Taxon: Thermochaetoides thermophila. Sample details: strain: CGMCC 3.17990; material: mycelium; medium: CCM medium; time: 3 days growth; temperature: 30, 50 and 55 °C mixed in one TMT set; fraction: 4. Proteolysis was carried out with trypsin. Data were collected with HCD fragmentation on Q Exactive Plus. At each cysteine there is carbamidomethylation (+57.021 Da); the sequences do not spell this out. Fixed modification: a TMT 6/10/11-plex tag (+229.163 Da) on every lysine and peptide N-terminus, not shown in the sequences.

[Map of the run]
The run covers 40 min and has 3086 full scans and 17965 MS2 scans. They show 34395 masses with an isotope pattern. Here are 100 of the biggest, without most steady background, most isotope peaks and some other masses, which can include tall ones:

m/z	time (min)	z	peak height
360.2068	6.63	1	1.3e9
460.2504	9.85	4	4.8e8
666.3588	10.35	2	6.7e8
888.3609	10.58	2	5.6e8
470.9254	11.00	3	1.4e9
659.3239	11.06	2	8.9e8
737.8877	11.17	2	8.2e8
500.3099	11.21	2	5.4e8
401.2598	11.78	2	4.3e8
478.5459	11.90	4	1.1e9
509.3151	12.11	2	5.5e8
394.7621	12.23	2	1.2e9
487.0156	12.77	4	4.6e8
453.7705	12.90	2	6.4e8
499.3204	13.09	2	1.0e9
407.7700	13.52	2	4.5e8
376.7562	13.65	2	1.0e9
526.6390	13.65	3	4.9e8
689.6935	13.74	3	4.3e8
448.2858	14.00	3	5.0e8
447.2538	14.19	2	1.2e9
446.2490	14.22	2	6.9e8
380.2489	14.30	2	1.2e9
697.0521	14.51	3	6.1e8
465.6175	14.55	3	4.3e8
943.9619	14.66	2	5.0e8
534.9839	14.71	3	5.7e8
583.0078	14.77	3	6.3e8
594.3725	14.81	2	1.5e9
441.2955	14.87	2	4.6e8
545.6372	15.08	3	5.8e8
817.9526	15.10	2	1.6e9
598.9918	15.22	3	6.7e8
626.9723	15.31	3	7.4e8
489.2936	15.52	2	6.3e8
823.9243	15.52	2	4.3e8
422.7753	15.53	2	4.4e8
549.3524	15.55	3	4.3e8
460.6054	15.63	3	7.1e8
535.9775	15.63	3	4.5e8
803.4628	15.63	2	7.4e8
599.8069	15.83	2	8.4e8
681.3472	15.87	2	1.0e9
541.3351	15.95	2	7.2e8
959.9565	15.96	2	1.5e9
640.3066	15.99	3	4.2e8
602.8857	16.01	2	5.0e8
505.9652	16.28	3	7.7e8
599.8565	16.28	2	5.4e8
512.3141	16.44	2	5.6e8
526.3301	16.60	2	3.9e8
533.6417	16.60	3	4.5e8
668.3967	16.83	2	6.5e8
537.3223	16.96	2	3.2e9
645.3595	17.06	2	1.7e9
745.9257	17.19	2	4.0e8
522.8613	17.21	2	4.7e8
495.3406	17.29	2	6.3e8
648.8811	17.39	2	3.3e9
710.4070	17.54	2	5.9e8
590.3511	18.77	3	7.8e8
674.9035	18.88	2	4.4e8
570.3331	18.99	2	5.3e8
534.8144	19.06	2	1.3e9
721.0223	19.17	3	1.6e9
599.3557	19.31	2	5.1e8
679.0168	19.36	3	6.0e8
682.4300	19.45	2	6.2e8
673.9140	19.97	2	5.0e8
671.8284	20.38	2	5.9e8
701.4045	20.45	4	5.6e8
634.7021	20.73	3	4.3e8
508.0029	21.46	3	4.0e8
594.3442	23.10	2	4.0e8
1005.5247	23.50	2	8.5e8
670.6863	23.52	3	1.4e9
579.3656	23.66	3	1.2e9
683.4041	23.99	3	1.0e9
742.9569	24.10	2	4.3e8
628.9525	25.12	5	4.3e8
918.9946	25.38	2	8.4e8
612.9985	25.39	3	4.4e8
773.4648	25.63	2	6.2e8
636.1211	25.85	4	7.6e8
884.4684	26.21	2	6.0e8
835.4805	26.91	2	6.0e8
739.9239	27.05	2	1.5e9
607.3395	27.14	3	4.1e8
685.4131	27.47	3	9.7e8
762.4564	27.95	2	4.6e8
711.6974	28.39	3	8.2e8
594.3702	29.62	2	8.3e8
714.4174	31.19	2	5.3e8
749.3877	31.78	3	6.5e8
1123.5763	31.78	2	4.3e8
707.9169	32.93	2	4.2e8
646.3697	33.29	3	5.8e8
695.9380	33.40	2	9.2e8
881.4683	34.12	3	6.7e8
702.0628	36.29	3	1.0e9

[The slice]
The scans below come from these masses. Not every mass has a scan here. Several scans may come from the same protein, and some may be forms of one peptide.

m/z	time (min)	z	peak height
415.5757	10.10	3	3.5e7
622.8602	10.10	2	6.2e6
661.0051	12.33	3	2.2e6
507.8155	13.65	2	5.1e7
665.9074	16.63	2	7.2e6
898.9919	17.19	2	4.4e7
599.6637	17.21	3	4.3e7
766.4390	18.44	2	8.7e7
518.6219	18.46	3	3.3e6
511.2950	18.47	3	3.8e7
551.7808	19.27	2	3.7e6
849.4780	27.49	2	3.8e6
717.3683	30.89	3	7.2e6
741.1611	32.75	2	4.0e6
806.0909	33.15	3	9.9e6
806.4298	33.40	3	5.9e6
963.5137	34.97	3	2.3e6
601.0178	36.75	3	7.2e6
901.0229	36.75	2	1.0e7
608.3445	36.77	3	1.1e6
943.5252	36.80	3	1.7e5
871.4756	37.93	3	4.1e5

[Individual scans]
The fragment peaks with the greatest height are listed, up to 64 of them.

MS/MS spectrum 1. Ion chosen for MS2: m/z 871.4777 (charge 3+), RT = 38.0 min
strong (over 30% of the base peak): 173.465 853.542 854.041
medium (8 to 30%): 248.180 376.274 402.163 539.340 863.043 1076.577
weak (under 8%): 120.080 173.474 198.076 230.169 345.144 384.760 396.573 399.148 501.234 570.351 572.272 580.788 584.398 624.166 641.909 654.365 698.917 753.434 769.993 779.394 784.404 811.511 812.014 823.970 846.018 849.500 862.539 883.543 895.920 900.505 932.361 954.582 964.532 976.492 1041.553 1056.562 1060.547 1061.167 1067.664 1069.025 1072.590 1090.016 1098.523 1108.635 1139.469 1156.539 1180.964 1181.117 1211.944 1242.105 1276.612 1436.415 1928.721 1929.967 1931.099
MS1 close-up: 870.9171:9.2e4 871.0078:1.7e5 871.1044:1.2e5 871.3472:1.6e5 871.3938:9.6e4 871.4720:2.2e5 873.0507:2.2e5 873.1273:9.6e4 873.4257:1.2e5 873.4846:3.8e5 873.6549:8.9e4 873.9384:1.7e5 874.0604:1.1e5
Sequences that fit:
  LVAALADALQATN[+0.9840]TEFVDYK, 0.65
  LVAALADALQ[+0.9840]ATNTEFVDYK, 0.15
  LVAALADALQATNTEFVDYK at M+1, 0.05
The extra dalton could be deamidation or an isotope peak.
Source protein: Phosphoacetylglucosamine mutase (CTHT_0052760, G0SDR9, Chaetomium thermophilum)
Peaks accounted for (best match): 120.08 = imm. F, 230.17 = cleaved tag, 376.27 = y1, 539.34 = y2, 584.40 = b4, 654.37 = y3, 753.43 = y4, 883.54 = b7, 900.51 = y5, 954.58 = b8, 1067.66 = b9

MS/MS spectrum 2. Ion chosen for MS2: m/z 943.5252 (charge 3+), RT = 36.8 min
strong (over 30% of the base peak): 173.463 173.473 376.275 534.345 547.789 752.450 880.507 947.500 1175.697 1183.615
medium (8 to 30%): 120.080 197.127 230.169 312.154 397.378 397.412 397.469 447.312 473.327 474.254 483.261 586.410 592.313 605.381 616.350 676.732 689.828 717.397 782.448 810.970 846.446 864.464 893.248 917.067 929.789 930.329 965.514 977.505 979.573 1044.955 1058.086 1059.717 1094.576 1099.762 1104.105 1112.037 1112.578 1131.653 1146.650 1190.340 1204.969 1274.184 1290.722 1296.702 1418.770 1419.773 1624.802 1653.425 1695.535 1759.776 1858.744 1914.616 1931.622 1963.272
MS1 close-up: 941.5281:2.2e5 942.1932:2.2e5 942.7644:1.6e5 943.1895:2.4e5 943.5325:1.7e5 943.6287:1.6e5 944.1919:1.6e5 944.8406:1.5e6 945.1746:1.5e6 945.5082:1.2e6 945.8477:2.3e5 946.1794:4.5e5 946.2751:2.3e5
Sequences that fit:
  ADSITFTFALIQDPVVQFASAK at M+1, 0.98
Source protein: Glutaminase-like protein (CTHT_0062180, G0SE26, Chaetomium thermophilum)
Peaks accounted for: 120.08 = imm. F, 197.13 = int PV, 230.17 = cleaved tag, 312.15 = int DPV, 376.28 = y1, 447.31 = y2, 534.35 = y3, 605.38 = y4, 616.35 = b4, 717.40 = b5, 752.45 = y5, 846.45 = b6-H2O, 864.46 = b6, 880.51 = y6, 947.50 = b7-H2O, 965.51 = b7, 979.57 = y7, 1094.58 = b8-H2O, 1112.58 = b8, 1175.70 = y9, 1183.62 = b9, 1290.72 = y10, 1296.70 = b10, 1418.77 = y11, 1419.77 = y11 isotope

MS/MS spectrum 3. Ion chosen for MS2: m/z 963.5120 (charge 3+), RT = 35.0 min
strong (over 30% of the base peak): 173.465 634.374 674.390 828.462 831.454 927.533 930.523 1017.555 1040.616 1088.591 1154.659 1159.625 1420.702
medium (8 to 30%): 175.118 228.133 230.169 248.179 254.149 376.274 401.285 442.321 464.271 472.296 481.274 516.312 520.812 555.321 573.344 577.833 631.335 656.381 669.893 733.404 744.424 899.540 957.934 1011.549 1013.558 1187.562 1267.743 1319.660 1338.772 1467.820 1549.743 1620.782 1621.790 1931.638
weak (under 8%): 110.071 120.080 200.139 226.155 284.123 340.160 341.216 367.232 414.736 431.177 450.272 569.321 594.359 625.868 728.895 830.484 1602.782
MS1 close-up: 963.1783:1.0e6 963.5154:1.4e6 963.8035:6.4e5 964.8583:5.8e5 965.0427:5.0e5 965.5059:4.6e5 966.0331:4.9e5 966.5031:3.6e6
Sequences that fit:
  LETTPGVLNLAETCAASVSLDDLIR at M+1, 0.99
Source protein: Aminotransferase-like protein (CTHT_0055130, G0SBX4, Chaetomium thermophilum)
Peaks accounted for: 175.12 = y1, 200.14 = int LN-CO, 228.13 = int LN, 230.17 = cleaved tag, 254.15 = int PGV, 341.22 = int LNL, 367.23 = int PGVL, 401.29 = y3, 431.18 = int SLDD, 472.30 = b2, 481.27 = int PGVLN, 516.31 = y4, 573.34 = b3, 594.36 = int PGVLNL, 631.34 = y5, 656.38 = b4-H2O, 674.39 = b4, 744.42 = y6, 828.46 = b6, 831.45 = y7, 899.54 = a7, 927.53 = b7, 930.52 = y8, 1017.56 = y9, 1040.62 = b8, 1088.59 = y10, 1154.66 = b9, 1159.63 = y11, 1267.74 = b10, 1319.66 = y12, 1338.77 = b11, 1420.70 = y13, 1467.82 = b12, 1549.74 = y14, 1602.78 = y15-H2O, 1620.78 = y15, 1621.79 = y15 isotope

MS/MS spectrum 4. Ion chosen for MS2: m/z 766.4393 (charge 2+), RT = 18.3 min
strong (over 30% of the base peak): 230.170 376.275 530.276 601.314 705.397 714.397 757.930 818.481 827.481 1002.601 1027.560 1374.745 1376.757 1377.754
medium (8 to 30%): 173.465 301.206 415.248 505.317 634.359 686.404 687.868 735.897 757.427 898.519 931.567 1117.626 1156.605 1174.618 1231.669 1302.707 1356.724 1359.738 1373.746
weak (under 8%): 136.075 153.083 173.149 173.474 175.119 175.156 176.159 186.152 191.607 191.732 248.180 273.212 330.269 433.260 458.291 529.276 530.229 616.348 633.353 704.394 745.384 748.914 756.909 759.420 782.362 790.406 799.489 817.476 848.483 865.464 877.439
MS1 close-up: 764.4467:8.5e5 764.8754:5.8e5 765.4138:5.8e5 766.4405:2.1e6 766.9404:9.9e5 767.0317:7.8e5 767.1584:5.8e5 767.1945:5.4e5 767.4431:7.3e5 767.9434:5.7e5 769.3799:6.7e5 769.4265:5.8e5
Sequences that fit:
  ANDAILAEEK, 0.99
Source protein: Adenosine kinase (CTHT_0023100, G0S4P9, Chaetomium thermophilum)
Peaks accounted for: 230.17 = cleaved tag, 273.21 = a1, 301.21 = b1, 376.28 = y1, 415.25 = b2, 505.32 = y2, 530.28 = b3, 601.31 = b4, 616.35 = y3-H2O, 634.36 = y3, 686.40 = a5, 705.40 = y4, 714.40 = b5, 757.43 = precursor-H2O(2+), 757.93 = precursor-NH3(2+), 799.49 = a6, 818.48 = y5, 827.48 = b6, 898.52 = b7, 931.57 = y6, 1002.60 = y7, 1027.56 = b8, 1117.63 = y8, 1156.61 = b9, 1231.67 = y9

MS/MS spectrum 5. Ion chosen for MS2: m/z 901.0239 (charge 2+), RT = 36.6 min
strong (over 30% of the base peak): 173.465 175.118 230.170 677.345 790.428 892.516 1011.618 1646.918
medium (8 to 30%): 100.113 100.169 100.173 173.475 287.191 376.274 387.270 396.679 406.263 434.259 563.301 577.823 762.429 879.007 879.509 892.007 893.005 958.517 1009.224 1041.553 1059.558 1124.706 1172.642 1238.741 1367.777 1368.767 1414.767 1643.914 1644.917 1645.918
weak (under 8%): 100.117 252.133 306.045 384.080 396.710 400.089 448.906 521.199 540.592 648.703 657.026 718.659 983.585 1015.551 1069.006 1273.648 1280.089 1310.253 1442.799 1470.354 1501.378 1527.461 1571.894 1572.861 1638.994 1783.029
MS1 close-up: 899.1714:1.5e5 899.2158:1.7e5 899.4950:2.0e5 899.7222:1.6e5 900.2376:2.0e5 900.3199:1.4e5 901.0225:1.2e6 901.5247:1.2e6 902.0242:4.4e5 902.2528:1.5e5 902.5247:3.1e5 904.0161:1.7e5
Sequences that fit:
  GFENLPATLLELVR, 0.99
Source protein: ATP-dependent RNA helicase (CTHT_0033080, G0S5I5, Chaetomium thermophilum)
Peaks accounted for: 175.12 = y1, 230.17 = cleaved tag, 287.19 = b1, 387.27 = y3, 406.26 = a2, 434.26 = b2, 563.30 = b3, 677.35 = b4, 762.43 = a5, 790.43 = b5, 892.01 = precursor-H2O(2+), 892.52 = precursor-NH3(2+), 958.52 = b7, 1011.62 = y9, 1041.55 = b8-H2O, 1059.56 = b8, 1124.71 = y10, 1172.64 = b9, 1238.74 = y11, 1367.78 = y12, 1414.77 = b11

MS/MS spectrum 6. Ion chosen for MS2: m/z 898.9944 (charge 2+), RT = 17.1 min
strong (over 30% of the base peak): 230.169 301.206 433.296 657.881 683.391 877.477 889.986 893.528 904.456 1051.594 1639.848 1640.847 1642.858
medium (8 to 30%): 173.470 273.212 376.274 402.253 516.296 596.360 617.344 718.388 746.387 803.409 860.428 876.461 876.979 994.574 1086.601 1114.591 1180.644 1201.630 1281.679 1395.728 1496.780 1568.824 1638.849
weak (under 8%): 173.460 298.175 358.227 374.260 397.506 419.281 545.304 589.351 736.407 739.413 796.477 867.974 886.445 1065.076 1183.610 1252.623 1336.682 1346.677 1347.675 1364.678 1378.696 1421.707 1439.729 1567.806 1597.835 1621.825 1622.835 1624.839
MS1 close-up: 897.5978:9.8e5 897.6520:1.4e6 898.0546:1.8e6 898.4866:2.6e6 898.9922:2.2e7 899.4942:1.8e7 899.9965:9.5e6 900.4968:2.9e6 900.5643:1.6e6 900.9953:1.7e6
Sequences that fit:
  ATNTEGTPLSYGK, 0.99
Source protein: Phosphoacetylglucosamine mutase (CTHT_0052760, G0SDR9, Chaetomium thermophilum)
Peaks accounted for: 230.17 = cleaved tag, 273.21 = a1, 298.18 = int PLS, 301.21 = b1, 374.26 = a2, 376.27 = y1, 402.25 = b2, 433.30 = y2, 516.30 = b3, 589.35 = a4, 596.36 = y3, 617.34 = b4, 683.39 = y4, 718.39 = a5, 746.39 = b5, 796.48 = y5, 803.41 = b6, 876.46 = a7, 886.45 = b7-H2O, 889.99 = precursor-H2O(2+), 893.53 = y6, 904.46 = b7, 994.57 = y7, 1051.59 = y8, 1086.60 = a9, 1114.59 = b9, 1180.64 = y9, 1183.61 = b10-H2O, 1201.63 = b10, 1281.68 = y10, 1336.68 = a11, 1346.68 = b11-H2O, 1347.68 = b11-H2O isotope, 1364.68 = b11, 1378.70 = y11-NH3, 1395.73 = y11, 1421.71 = b12, 1496.78 = y12

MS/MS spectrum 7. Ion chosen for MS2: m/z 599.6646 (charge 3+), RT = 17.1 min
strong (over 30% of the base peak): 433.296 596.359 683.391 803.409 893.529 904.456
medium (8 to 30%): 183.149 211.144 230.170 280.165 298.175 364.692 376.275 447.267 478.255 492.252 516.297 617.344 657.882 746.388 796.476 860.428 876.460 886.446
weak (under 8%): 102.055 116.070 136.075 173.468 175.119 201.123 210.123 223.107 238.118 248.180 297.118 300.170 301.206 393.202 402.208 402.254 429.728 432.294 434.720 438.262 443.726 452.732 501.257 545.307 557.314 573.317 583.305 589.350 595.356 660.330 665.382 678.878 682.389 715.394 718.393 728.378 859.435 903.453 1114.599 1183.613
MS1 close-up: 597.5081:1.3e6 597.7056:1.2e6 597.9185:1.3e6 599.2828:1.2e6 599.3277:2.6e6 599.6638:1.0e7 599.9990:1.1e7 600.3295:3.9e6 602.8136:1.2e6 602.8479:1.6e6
The same neutral mass as scan 6, at another charge and at about the same time. Recurring here: that scan's b7, b9, y1, y2, y3, y4, y5 and y6.
Sequences that fit:
  ATNTEGTPLSYGK, 0.99
Source protein: Phosphoacetylglucosamine mutase (CTHT_0052760, G0SDR9, Chaetomium thermophilum)
Peaks accounted for: 102.06 = imm. E, 136.08 = imm. Y, 183.15 = int PL-CO, 201.12 = int LS, 211.14 = int PL, 230.17 = cleaved tag, 280.17 = int PLS-H2O, 298.18 = int PLS, 301.21 = b1, 376.28 = y1, 402.25 = b2, 433.30 = y2, 438.26 = y6-H2O(2+), 447.27 = y6(2+), 516.30 = b3, 589.35 = a4, 596.36 = y3, 617.34 = b4, 665.38 = y4-H2O, 683.39 = y4, 718.39 = a5, 728.38 = b5-H2O, 746.39 = b5, 796.48 = y5, 803.41 = b6, 876.46 = a7, 886.45 = b7-H2O, 893.53 = y6, 904.46 = b7, 1114.60 = b9, 1183.61 = b10-H2O

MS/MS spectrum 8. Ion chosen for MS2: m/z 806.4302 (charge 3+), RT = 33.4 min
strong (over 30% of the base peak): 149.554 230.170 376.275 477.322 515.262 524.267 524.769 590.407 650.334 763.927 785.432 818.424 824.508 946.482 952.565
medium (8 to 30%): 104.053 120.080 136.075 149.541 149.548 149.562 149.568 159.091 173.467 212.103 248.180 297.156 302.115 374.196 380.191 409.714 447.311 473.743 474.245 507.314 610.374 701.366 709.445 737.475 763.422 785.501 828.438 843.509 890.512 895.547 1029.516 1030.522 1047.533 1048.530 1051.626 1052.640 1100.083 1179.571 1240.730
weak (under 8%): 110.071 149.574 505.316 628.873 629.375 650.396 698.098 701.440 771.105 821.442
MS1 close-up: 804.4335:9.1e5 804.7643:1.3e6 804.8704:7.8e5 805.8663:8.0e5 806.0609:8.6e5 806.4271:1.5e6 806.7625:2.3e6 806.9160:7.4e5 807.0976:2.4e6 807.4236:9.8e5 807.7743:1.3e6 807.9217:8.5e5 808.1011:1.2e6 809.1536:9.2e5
Sequences that fit:
  GTFDPAQTMSTVGASFLTK, 0.99
Source protein: Putative GTP-binding protein (CTHT_0032360, G0S560, Chaetomium thermophilum)
Peaks accounted for: 104.05 = imm. M, 120.08 = imm. F, 230.17 = cleaved tag, 297.16 = int PAQ, 376.28 = y1, 477.32 = y2, 507.31 = a3, 590.41 = y3, 650.33 = b4, 737.48 = y4, 818.42 = b6, 824.51 = y5, 895.55 = y6, 946.48 = b7, 952.57 = y7, 1029.52 = b8-H2O, 1047.53 = b8, 1048.53 = b8 isotope, 1051.63 = y8

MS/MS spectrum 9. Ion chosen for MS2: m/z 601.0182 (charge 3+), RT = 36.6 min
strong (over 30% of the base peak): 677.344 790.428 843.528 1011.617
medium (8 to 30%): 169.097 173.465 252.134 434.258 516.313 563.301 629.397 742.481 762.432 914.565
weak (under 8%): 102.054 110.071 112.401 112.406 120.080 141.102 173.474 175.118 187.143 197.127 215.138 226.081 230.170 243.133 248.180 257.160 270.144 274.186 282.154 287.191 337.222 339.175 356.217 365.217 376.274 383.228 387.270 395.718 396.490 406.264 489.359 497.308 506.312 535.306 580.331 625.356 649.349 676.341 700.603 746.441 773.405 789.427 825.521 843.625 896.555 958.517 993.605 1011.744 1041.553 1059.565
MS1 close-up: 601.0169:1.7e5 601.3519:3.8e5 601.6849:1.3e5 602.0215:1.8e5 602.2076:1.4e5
The same neutral mass as scan 5, in a different charge state and at about the same time. Recurring here: that scan's b3, b4, b5, b7, b8, y1, y3 and y9.
Sequences that fit:
  GFENLPATLLELVR, 0.99
Source protein: ATP-dependent RNA helicase (CTHT_0033080, G0S5I5, Chaetomium thermophilum)
Peaks accounted for: 102.05 = imm. E, 120.08 = imm. F, 141.10 = int PA-CO, 169.10 = int PA, 175.12 = y1, 187.14 = int TL-CO, 197.13 = int TL-H2O, 215.14 = int TL, 230.17 = cleaved tag, 243.13 = int LE, 252.13 = int PAT-H2O, 257.16 = y2-NH3, 270.14 = int PAT, 274.19 = y2, 287.19 = b1, 356.22 = int LLE, 383.23 = int LPAT, 387.27 = y3, 406.26 = a2, 434.26 = b2, 497.31 = y9-H2O(2+), 506.31 = y9(2+), 516.31 = y4, 535.31 = a3, 563.30 = b3, 625.36 = int PATLLE, 629.40 = y5, 649.35 = a4, 677.34 = b4, 742.48 = y6, 762.43 = a5, 773.41 = b5-NH3, 790.43 = b5, 825.52 = y7-H2O, 843.53 = y7, 896.56 = y8-H2O, 914.57 = y8, 958.52 = b7, 993.61 = y9-H2O, 1011.62 = y9, 1041.55 = b8-H2O, 1059.57 = b8

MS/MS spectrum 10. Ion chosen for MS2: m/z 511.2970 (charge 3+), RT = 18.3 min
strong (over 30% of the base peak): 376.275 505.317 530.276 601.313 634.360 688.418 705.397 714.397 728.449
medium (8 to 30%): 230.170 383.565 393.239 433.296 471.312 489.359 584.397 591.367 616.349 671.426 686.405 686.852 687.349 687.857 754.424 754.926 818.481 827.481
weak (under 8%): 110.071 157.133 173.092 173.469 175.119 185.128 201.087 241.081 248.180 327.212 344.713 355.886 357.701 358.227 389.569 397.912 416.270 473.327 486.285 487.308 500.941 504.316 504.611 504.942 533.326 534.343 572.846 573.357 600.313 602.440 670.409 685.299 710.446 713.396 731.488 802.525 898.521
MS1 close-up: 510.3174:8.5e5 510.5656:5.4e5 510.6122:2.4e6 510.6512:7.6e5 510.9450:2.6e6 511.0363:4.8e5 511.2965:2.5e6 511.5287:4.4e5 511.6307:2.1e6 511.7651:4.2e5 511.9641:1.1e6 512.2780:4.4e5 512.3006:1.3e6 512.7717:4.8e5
The same neutral mass as scan 4, at another charge and at about the same time. The peaks in common include scan 4's b5, b6, b7, y1, y2, y3, y4 and y5.
Sequences that fit:
  ANDAILAEEK, 0.99
Source protein: Adenosine kinase (CTHT_0023100, G0S4P9, Chaetomium thermophilum)
Peaks accounted for: 157.13 = int AI-CO, 173.09 = int AE-CO, 185.13 = int AI, 201.09 = int AE, 230.17 = cleaved tag, 376.28 = y1, 487.31 = y2-H2O, 505.32 = y2, 530.28 = b3, 601.31 = b4, 616.35 = y3-H2O, 634.36 = y3, 686.41 = a5, 705.40 = y4, 714.40 = b5, 818.48 = y5, 827.48 = b6, 898.52 = b7

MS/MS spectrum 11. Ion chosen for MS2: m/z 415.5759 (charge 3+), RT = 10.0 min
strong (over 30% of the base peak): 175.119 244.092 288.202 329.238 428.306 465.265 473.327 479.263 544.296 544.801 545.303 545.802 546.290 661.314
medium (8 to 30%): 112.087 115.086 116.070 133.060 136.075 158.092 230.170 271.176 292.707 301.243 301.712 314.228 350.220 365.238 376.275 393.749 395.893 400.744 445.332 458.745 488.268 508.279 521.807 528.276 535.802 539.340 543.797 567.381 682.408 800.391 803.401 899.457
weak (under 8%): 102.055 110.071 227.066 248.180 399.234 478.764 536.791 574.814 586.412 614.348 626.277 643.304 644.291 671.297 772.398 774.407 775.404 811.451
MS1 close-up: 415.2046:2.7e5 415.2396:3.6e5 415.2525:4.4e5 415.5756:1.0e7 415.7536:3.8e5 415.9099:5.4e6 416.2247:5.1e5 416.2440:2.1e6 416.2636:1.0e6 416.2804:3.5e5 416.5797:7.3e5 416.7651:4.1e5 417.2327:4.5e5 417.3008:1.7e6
Sequences that fit:
  VVRDEEIR, 0.99
Source protein: Uncharacterized protein (CTHT_0024800, G0S5M5, Chaetomium thermophilum)
Peaks accounted for: 102.06 = imm. E, 112.09 = imm. R-NH3, 158.09 = y1-NH3, 175.12 = y1, 230.17 = cleaved tag, 271.18 = y2-NH3, 288.20 = y2, 292.71 = b3(2+), 301.24 = a1, 329.24 = b1, 350.22 = b4(2+), 399.23 = y3-H2O, 428.31 = b2, 458.75 = y7(2+), 479.26 = b6(2+), 528.28 = y4-H2O, 535.80 = b7(2+), 546.29 = y4, 567.38 = b3-NH3, 643.30 = y5-H2O, 644.29 = y5-NH3, 661.31 = y5, 682.41 = b4-NH3, 800.39 = y6-NH3, 811.45 = b5-NH3, 899.46 = y7-NH3

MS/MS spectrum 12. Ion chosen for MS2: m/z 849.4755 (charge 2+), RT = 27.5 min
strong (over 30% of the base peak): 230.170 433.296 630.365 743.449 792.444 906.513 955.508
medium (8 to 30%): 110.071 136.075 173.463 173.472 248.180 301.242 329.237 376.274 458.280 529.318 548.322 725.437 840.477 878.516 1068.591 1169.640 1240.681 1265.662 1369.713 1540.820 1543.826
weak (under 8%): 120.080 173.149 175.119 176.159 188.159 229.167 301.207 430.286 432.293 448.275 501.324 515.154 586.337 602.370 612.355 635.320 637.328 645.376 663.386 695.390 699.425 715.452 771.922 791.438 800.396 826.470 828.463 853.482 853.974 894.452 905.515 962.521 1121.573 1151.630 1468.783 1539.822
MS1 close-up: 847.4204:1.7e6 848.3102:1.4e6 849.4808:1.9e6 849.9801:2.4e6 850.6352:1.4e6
Sequences that fit:
  VEATLYPFDGK, 0.99
Source protein: Uncharacterized protein (CTHT_0024800, G0S5M5, Chaetomium thermophilum)
Peaks accounted for: 120.08 = imm. F, 136.08 = imm. Y, 230.17 = cleaved tag, 301.24 = a1, 329.24 = b1, 376.27 = y1, 430.29 = a2, 433.30 = y2, 458.28 = b2, 501.32 = a3, 529.32 = b3, 548.32 = y3, 602.37 = a4, 612.36 = b4-H2O, 630.37 = b4, 695.39 = y4, 715.45 = a5, 725.44 = b5-H2O, 743.45 = b5, 792.44 = y5, 840.48 = precursor-H2O(2+), 878.52 = a6, 906.51 = b6, 955.51 = y6, 1068.59 = y7, 1151.63 = y8-H2O, 1169.64 = y8, 1240.68 = y9, 1265.66 = b9, 1369.71 = y10

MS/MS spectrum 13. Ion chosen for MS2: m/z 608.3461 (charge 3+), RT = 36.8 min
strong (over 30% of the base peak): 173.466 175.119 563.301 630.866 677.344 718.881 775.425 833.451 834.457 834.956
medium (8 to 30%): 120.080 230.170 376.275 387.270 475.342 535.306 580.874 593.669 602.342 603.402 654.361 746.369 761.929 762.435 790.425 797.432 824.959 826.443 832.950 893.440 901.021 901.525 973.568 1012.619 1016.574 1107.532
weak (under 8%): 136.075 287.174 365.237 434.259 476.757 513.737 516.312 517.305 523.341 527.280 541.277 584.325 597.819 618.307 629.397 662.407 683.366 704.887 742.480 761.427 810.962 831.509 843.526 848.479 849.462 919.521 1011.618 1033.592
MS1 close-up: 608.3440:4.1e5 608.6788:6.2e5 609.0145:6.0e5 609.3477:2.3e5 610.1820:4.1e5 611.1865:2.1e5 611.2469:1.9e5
Sequences that fit: unknown

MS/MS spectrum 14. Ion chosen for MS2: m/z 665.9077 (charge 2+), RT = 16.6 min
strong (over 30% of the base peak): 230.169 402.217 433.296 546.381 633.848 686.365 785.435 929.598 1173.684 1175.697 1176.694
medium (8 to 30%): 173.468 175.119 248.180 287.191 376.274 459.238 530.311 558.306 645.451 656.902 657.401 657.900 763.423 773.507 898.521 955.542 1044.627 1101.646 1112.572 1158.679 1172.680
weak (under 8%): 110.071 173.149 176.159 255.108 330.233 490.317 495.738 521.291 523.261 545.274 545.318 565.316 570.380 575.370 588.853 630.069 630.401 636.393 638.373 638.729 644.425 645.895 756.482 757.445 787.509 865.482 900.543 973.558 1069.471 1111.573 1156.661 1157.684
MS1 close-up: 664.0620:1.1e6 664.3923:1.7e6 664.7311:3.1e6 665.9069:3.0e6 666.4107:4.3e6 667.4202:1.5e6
Sequences that fit:
  GN[+0.9840]GVQVIGK, 0.99
Source protein: Single-stranded DNA binding protein 12k chain-like protein (CTHT_0028860, G0S7U6, Chaetomium thermophilum)
Peaks accounted for: 230.17 = cleaved tag, 287.19 = b1, 376.27 = y1, 402.22 = b2, 433.30 = y2, 459.24 = b3, 530.31 = a4, 546.38 = y3, 558.31 = b4, 645.45 = y4, 656.90 = precursor-H2O(2+), 657.40 = precursor-NH3(2+), 657.90 = precursor-NH3(2+) isotope, 686.37 = b5, 756.48 = y5-NH3, 757.45 = a6, 773.51 = y5, 785.44 = b6, 898.52 = b7, 929.60 = y7, 955.54 = b8, 1044.63 = y8

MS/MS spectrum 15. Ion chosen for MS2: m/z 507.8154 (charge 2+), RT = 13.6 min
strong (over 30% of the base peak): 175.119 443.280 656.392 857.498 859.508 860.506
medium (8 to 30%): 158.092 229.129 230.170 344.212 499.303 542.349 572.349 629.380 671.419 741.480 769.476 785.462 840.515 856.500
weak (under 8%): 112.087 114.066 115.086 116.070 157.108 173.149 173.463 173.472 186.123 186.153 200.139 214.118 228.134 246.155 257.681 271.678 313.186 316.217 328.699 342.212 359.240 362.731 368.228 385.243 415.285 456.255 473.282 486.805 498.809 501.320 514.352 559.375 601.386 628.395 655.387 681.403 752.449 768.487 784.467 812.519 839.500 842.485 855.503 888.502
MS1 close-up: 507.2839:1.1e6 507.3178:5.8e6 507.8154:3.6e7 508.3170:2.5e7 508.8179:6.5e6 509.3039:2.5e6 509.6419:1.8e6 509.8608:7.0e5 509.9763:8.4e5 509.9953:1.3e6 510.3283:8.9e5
Sequences that fit:
  NVVNIAR, 0.95
Source protein: ATP-dependent RNA helicase (CTHT_0033080, G0S5I5, Chaetomium thermophilum)
Peaks accounted for: 112.09 = imm. R-NH3, 157.11 = y1-H2O, 158.09 = y1-NH3, 175.12 = y1, 186.12 = int VN-CO, 200.14 = int NI-CO, 214.12 = int VN, 228.13 = int NI, 229.13 = y2-NH3, 230.17 = cleaved tag, 246.16 = y2, 313.19 = int VVN, 316.22 = a1, 342.21 = y3-NH3, 344.21 = b1, 359.24 = y3, 415.29 = a2, 443.28 = b2, 456.26 = y4-NH3, 473.28 = y4, 498.81 = precursor-H2O(2+), 499.30 = precursor-NH3(2+), 514.35 = a3, 542.35 = b3, 572.35 = y5, 628.40 = a4, 656.39 = b4, 671.42 = y6, 741.48 = a5, 752.45 = b5-NH3, 769.48 = b5, 812.52 = a6, 840.52 = b6

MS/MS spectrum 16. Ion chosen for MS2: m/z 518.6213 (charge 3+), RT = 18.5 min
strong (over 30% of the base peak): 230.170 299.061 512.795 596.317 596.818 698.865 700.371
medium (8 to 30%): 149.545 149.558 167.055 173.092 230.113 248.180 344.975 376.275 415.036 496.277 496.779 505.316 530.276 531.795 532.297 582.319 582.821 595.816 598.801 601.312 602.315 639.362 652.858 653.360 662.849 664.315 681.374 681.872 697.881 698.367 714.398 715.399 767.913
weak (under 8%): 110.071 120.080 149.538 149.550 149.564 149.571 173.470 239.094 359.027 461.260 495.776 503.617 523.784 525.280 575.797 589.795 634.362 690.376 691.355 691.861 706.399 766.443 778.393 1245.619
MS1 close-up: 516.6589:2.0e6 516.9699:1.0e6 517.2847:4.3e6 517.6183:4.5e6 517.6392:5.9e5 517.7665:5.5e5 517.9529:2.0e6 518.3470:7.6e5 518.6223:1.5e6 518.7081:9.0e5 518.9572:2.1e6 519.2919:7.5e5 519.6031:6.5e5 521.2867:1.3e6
Sequences that fit:
  ANDAILAEEK plus a sodium ion in place of a proton (+21.982 Da), site not determined, 0.35
Source protein: Adenosine kinase (CTHT_0023100, G0S4P9, Chaetomium thermophilum), if the peptide is right
Peaks accounted for: 230.17 = cleaved tag, 376.28 = y1, 505.32 = y2, 512.80 = y7(2+), 530.28 = b3, 601.31 = b4, 714.40 = b5

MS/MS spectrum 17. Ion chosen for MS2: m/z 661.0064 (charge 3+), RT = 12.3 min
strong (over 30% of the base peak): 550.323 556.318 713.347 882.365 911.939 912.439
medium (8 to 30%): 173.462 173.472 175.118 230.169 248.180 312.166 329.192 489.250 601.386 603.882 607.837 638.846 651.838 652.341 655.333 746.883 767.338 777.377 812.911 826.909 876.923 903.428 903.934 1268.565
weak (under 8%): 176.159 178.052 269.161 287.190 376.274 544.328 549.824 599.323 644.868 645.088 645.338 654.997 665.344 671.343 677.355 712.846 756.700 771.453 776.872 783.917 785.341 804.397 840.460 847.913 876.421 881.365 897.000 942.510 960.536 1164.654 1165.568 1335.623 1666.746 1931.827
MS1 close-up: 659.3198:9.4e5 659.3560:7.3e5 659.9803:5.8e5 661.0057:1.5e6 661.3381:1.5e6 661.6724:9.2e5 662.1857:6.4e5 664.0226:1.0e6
Sequences that fit:
  GSDYDDAKDQVPGR, 0.99
Source protein: Glutaminase-like protein (CTHT_0062180, G0SE26, Chaetomium thermophilum)
Peaks accounted for: 175.12 = y1, 230.17 = cleaved tag, 287.19 = b1, 312.17 = y3-NH3, 329.19 = y3, 489.25 = b3, 544.33 = int DAK, 550.32 = y8(2+), 556.32 = y5, 599.32 = y9-NH3(2+), 607.84 = y9(2+), 655.00 = precursor-H2O(3+), 655.33 = precursor-NH3(3+), 665.34 = y10(2+), 671.34 = y6, 713.35 = b9(2+), 746.88 = y11(2+), 767.34 = b5, 777.38 = b10(2+), 804.40 = y12(2+), 826.91 = b11(2+), 847.91 = y13(2+), 882.37 = b6

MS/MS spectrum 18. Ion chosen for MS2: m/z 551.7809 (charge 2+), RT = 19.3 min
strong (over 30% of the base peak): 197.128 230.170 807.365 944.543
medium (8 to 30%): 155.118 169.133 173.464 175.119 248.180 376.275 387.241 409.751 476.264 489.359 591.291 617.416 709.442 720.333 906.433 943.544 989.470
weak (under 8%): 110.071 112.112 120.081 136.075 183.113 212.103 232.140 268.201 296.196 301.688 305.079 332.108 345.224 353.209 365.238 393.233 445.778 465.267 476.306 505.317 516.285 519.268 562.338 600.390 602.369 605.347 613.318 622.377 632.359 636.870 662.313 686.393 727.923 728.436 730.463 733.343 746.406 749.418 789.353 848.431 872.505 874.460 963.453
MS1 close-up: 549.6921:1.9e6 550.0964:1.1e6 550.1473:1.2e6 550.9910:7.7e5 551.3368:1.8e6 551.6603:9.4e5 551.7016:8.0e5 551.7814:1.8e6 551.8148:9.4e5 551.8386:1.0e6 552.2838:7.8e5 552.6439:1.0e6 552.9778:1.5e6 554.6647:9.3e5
Sequences that fit: not identified

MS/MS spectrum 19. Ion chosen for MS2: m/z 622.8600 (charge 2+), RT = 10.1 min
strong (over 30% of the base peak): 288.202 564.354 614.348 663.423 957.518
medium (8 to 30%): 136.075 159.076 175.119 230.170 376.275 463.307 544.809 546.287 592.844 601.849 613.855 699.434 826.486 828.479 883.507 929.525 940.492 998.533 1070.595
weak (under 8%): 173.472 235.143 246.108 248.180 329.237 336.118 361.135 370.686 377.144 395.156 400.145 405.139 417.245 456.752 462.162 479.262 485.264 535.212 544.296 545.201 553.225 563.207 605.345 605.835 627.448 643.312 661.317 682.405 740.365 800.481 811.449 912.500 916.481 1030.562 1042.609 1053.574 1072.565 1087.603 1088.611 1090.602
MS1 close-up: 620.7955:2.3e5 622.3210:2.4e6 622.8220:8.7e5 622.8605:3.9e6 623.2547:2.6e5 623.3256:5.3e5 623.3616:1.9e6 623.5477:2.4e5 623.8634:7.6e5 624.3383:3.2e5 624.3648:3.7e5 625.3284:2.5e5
Same neutral mass as scan 11, at another charge and at about the same time. Shared peaks include scan 11's b1, b6(2+), y1, y2, y4 and y5.
Sequences that fit:
  VVRDEEIR, 0.99
Source protein: Uncharacterized protein (CTHT_0024800, G0S5M5, Chaetomium thermophilum)
Peaks accounted for: 175.12 = y1, 230.17 = cleaved tag, 288.20 = y2, 329.24 = b1, 417.25 = y3, 479.26 = b6(2+), 546.29 = y4, 613.86 = precursor-H2O(2+), 614.35 = precursor-NH3(2+), 661.32 = y5, 682.41 = b4-NH3, 699.43 = b4, 800.48 = a5, 811.45 = b5-NH3, 828.48 = b5, 916.48 = y7, 929.53 = a6, 940.49 = b6-NH3, 957.52 = b6, 1042.61 = a7, 1053.57 = b7-NH3, 1070.60 = b7

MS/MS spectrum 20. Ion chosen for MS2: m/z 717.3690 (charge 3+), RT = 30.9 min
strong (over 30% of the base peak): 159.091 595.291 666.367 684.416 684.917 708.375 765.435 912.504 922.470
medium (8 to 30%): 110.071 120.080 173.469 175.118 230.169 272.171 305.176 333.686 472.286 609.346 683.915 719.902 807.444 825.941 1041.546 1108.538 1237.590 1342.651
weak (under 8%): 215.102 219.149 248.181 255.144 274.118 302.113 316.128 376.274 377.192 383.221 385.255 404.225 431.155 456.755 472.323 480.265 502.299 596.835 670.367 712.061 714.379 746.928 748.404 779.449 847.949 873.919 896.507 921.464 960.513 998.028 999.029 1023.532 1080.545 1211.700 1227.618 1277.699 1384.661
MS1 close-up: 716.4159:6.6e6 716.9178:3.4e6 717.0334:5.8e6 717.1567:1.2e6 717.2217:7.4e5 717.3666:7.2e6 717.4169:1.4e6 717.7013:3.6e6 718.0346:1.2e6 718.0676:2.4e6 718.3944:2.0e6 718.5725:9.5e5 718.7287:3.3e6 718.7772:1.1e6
Sequences that fit:
  SYDLVDWEFVGHSIPR at M+1, 0.99
Source protein: Hydrolase-like protein (CTHT_0005610, G0RY67, Chaetomium thermophilum)
Peaks accounted for: 110.07 = imm. H, 120.08 = imm. F, 159.09 = imm. W, 175.12 = y1, 215.10 = int VD, 230.17 = cleaved tag, 255.14 = y2-NH3, 272.17 = y2, 274.12 = int DW-CO, 302.11 = int DW, 305.18 = y5(2+), 316.13 = int WE, 333.69 = y6(2+), 383.22 = y7(2+), 385.26 = y3, 431.16 = int DWE, 456.76 = y8(2+), 472.29 = y4, 480.27 = b2, 595.29 = b3, 609.35 = y5, 666.37 = y6, 708.38 = b4, 748.40 = y7-NH3, 765.44 = y7, 779.45 = a5, 807.44 = b5, 873.92 = b13-H2O(2+), 912.50 = y8, 922.47 = b6, 1023.53 = y9-H2O, 1041.55 = y9, 1227.62 = y10, 1237.59 = b8, 1342.65 = y11, 1384.66 = b9

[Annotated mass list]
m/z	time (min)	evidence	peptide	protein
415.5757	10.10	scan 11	VVRDEEIR	Uncharacterized protein (G0S5M5)
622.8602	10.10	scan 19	VVRDEEIR	Uncharacterized protein (G0S5M5)
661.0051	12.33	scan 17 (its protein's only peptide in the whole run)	GSDYDDAKDQVPGR	Glutaminase-like protein (G0SE26) (rests on one peptide)
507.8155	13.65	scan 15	NVVNIAR	ATP-dependent RNA helicase (G0S5I5)
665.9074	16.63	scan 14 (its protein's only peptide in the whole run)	GN[+0.9840]GVQVIGK	Single-stranded DNA binding protein 12k chain-like protein (G0S7U6) (rests on one peptide)
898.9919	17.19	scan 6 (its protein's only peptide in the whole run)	ATNTEGTPLSYGK	Phosphoacetylglucosamine mutase (G0SDR9) (rests on one peptide)
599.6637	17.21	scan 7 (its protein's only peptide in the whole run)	ATNTEGTPLSYGK	Phosphoacetylglucosamine mutase (G0SDR9) (rests on one peptide)
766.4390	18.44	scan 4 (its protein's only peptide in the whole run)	ANDAILAEEK	Adenosine kinase (G0S4P9) (rests on one peptide)
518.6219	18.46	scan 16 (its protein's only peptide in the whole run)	ANDAILAEEK with a sodium ion in place of a proton (+21.982 Da) (unlocalised) (only a guess)	Adenosine kinase (G0S4P9), if the peptide is right (rests on one peptide)
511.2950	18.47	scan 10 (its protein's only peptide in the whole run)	ANDAILAEEK	Adenosine kinase (G0S4P9) (rests on one peptide)
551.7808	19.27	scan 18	unknown	-
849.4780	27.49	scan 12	VEATLYPFDGK	Uncharacterized protein (G0S5M5)
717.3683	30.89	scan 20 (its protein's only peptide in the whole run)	SYDLVDWEFVGHSIPR at M+1	Hydrolase-like protein (G0RY67) (rests on one peptide)
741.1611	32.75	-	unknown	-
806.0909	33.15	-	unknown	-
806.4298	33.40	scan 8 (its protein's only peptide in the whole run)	GTFDPAQTMSTVGASFLTK	Putative GTP-binding protein (G0S560) (rests on one peptide)
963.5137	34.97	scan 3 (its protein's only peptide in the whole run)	LETTPGVLNLAETCAASVSLDDLIR at M+1	Aminotransferase-like protein (G0SBX4) (rests on one peptide)
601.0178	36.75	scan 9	GFENLPATLLELVR	ATP-dependent RNA helicase (G0S5I5)
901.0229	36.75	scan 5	GFENLPATLLELVR	ATP-dependent RNA helicase (G0S5I5)
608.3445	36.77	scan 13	unknown	-
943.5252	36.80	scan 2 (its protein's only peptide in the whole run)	ADSITFTFALIQDPVVQFASAK at M+1	Glutaminase-like protein (G0SE26) (rests on one peptide)
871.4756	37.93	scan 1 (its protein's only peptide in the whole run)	LVAALADALQATN[+0.9840]TEFVDYK (uncertain)	Phosphoacetylglucosamine mutase (G0SDR9) (rests on one peptide)

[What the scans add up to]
- Scans 1, 6 and 7: 2 peptides of Phosphoacetylglucosamine mutase (CTHT_0052760, G0SDR9, Chaetomium thermophilum). These scans cover residues 143-162 and 175-187 of its 618 residues.
- Scans 2 and 17: 2 peptides of Glutaminase-like protein (CTHT_0062180, G0SE26, Chaetomium thermophilum). These scans cover residues 283-304 and 630-643 of its 823 residues.
- Scans 5, 9 and 15: 2 peptides of ATP-dependent RNA helicase (CTHT_0033080, G0S5I5, Chaetomium thermophilum). These scans cover residues 284-290 and 324-337 of its 632 residues.
- Scans 11, 12 and 19: 2 peptides of Uncharacterized protein (CTHT_0024800, G0S5M5, Chaetomium thermophilum). These scans cover residues 209-219 and 379-386 of its 447 residues.